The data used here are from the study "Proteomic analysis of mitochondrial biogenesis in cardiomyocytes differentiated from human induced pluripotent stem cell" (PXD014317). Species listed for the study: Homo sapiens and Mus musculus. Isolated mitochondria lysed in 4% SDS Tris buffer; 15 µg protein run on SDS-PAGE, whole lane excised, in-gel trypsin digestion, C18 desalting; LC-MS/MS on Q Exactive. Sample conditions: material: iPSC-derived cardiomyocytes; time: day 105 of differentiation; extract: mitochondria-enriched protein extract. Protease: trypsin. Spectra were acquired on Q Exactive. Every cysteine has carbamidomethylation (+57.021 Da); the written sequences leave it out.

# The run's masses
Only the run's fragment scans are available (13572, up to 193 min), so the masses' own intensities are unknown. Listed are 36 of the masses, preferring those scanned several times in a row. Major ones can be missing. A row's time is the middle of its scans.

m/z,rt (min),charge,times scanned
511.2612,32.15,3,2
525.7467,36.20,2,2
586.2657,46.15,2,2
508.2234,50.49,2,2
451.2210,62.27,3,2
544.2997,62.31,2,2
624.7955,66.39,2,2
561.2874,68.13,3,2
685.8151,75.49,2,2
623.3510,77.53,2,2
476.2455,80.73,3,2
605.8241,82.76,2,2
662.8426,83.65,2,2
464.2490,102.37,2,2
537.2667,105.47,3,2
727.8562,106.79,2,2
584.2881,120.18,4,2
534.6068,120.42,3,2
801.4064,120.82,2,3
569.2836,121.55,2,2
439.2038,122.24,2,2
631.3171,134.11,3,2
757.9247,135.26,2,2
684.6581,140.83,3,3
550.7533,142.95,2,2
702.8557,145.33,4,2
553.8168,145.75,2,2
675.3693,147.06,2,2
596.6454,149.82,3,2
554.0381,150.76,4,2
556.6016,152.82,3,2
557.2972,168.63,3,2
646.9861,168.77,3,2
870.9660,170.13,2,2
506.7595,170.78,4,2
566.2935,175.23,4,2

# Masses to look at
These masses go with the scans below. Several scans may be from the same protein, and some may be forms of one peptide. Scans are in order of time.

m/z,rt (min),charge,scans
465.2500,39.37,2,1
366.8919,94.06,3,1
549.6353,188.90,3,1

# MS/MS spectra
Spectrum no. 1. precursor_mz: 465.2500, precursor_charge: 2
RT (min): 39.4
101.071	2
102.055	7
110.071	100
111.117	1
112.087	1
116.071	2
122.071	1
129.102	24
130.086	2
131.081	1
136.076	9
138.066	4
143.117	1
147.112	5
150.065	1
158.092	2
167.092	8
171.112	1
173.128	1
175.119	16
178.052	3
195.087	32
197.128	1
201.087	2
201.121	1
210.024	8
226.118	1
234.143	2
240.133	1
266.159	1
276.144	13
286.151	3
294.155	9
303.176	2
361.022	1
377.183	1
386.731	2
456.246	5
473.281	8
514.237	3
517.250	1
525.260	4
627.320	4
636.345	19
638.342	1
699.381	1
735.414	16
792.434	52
Proposed peptide: HGVYGLQR (99%)
Fragment assignments:
110.071: immonium H
792.434: y7
195.087: b2
636.345: y5
735.414: y6
175.119: y1
276.144: b3-18
136.076: immonium Y
294.155: b3
473.281: y4
167.092: a2
456.246: prec-18(2+)
627.320: b6
514.237: b5
286.151: y2-17
101.071: immonium Q
158.092: y1-17
303.176: y2
377.183: internal GVYG
266.159: a3
171.112: internal GL
143.117: internal GL-28
112.087: immonium R-17

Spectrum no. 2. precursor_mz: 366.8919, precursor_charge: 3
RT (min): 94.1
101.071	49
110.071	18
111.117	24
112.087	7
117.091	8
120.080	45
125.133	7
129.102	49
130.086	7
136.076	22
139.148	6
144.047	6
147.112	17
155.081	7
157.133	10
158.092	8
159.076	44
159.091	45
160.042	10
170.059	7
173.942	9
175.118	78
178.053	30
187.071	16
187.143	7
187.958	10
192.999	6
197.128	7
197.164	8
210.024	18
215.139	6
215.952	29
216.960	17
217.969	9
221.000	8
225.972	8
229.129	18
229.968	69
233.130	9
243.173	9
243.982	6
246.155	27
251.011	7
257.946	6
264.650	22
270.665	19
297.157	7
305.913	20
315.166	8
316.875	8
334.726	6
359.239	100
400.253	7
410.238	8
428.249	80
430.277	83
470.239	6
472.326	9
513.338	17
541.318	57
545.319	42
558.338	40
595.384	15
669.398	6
Proposed peptide: KGELLQALAR (99%)
Fragment assignments:
359.239: y3
430.277: y4
428.249: b4
175.118: y1
101.071: immonium Q
558.338: y5
246.155: y2
229.129: y2-17
158.092: y1-17
315.166: b3
410.238: b4-18
297.157: b3-18
112.087: immonium R-17
400.253: a4
669.398: b6

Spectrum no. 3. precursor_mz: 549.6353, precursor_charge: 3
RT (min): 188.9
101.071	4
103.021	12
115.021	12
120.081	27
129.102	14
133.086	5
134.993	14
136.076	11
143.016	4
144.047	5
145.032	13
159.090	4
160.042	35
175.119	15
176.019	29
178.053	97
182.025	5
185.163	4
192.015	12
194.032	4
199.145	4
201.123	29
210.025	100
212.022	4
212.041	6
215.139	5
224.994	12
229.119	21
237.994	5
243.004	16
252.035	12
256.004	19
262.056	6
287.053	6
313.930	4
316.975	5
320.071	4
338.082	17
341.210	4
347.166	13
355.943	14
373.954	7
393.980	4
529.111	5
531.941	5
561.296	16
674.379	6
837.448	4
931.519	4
Proposed peptide: DLVSSLTSGLLTIGDR (90%)
Fragment assignments:
201.123: a2
229.119: b2
561.296: y5
175.119: y1
347.166: y3
674.379: y6
931.519: y9

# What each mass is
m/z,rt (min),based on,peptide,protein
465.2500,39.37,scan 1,HGVYGLQR,TRIM54 (or a close relative)
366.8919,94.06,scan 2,KGELLQALAR,TRIM54
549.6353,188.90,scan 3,DLVSSLTSGLLTIGDR,ACLY

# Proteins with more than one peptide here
- Scans 1 and 2: 2 peptides of Tripartite motif-containing protein 54 (TRIM54, Q9BYV2). These scans cover residues 90-97 and 228-237 of its 358 residues. 1 of the peptides could also come from a close relative.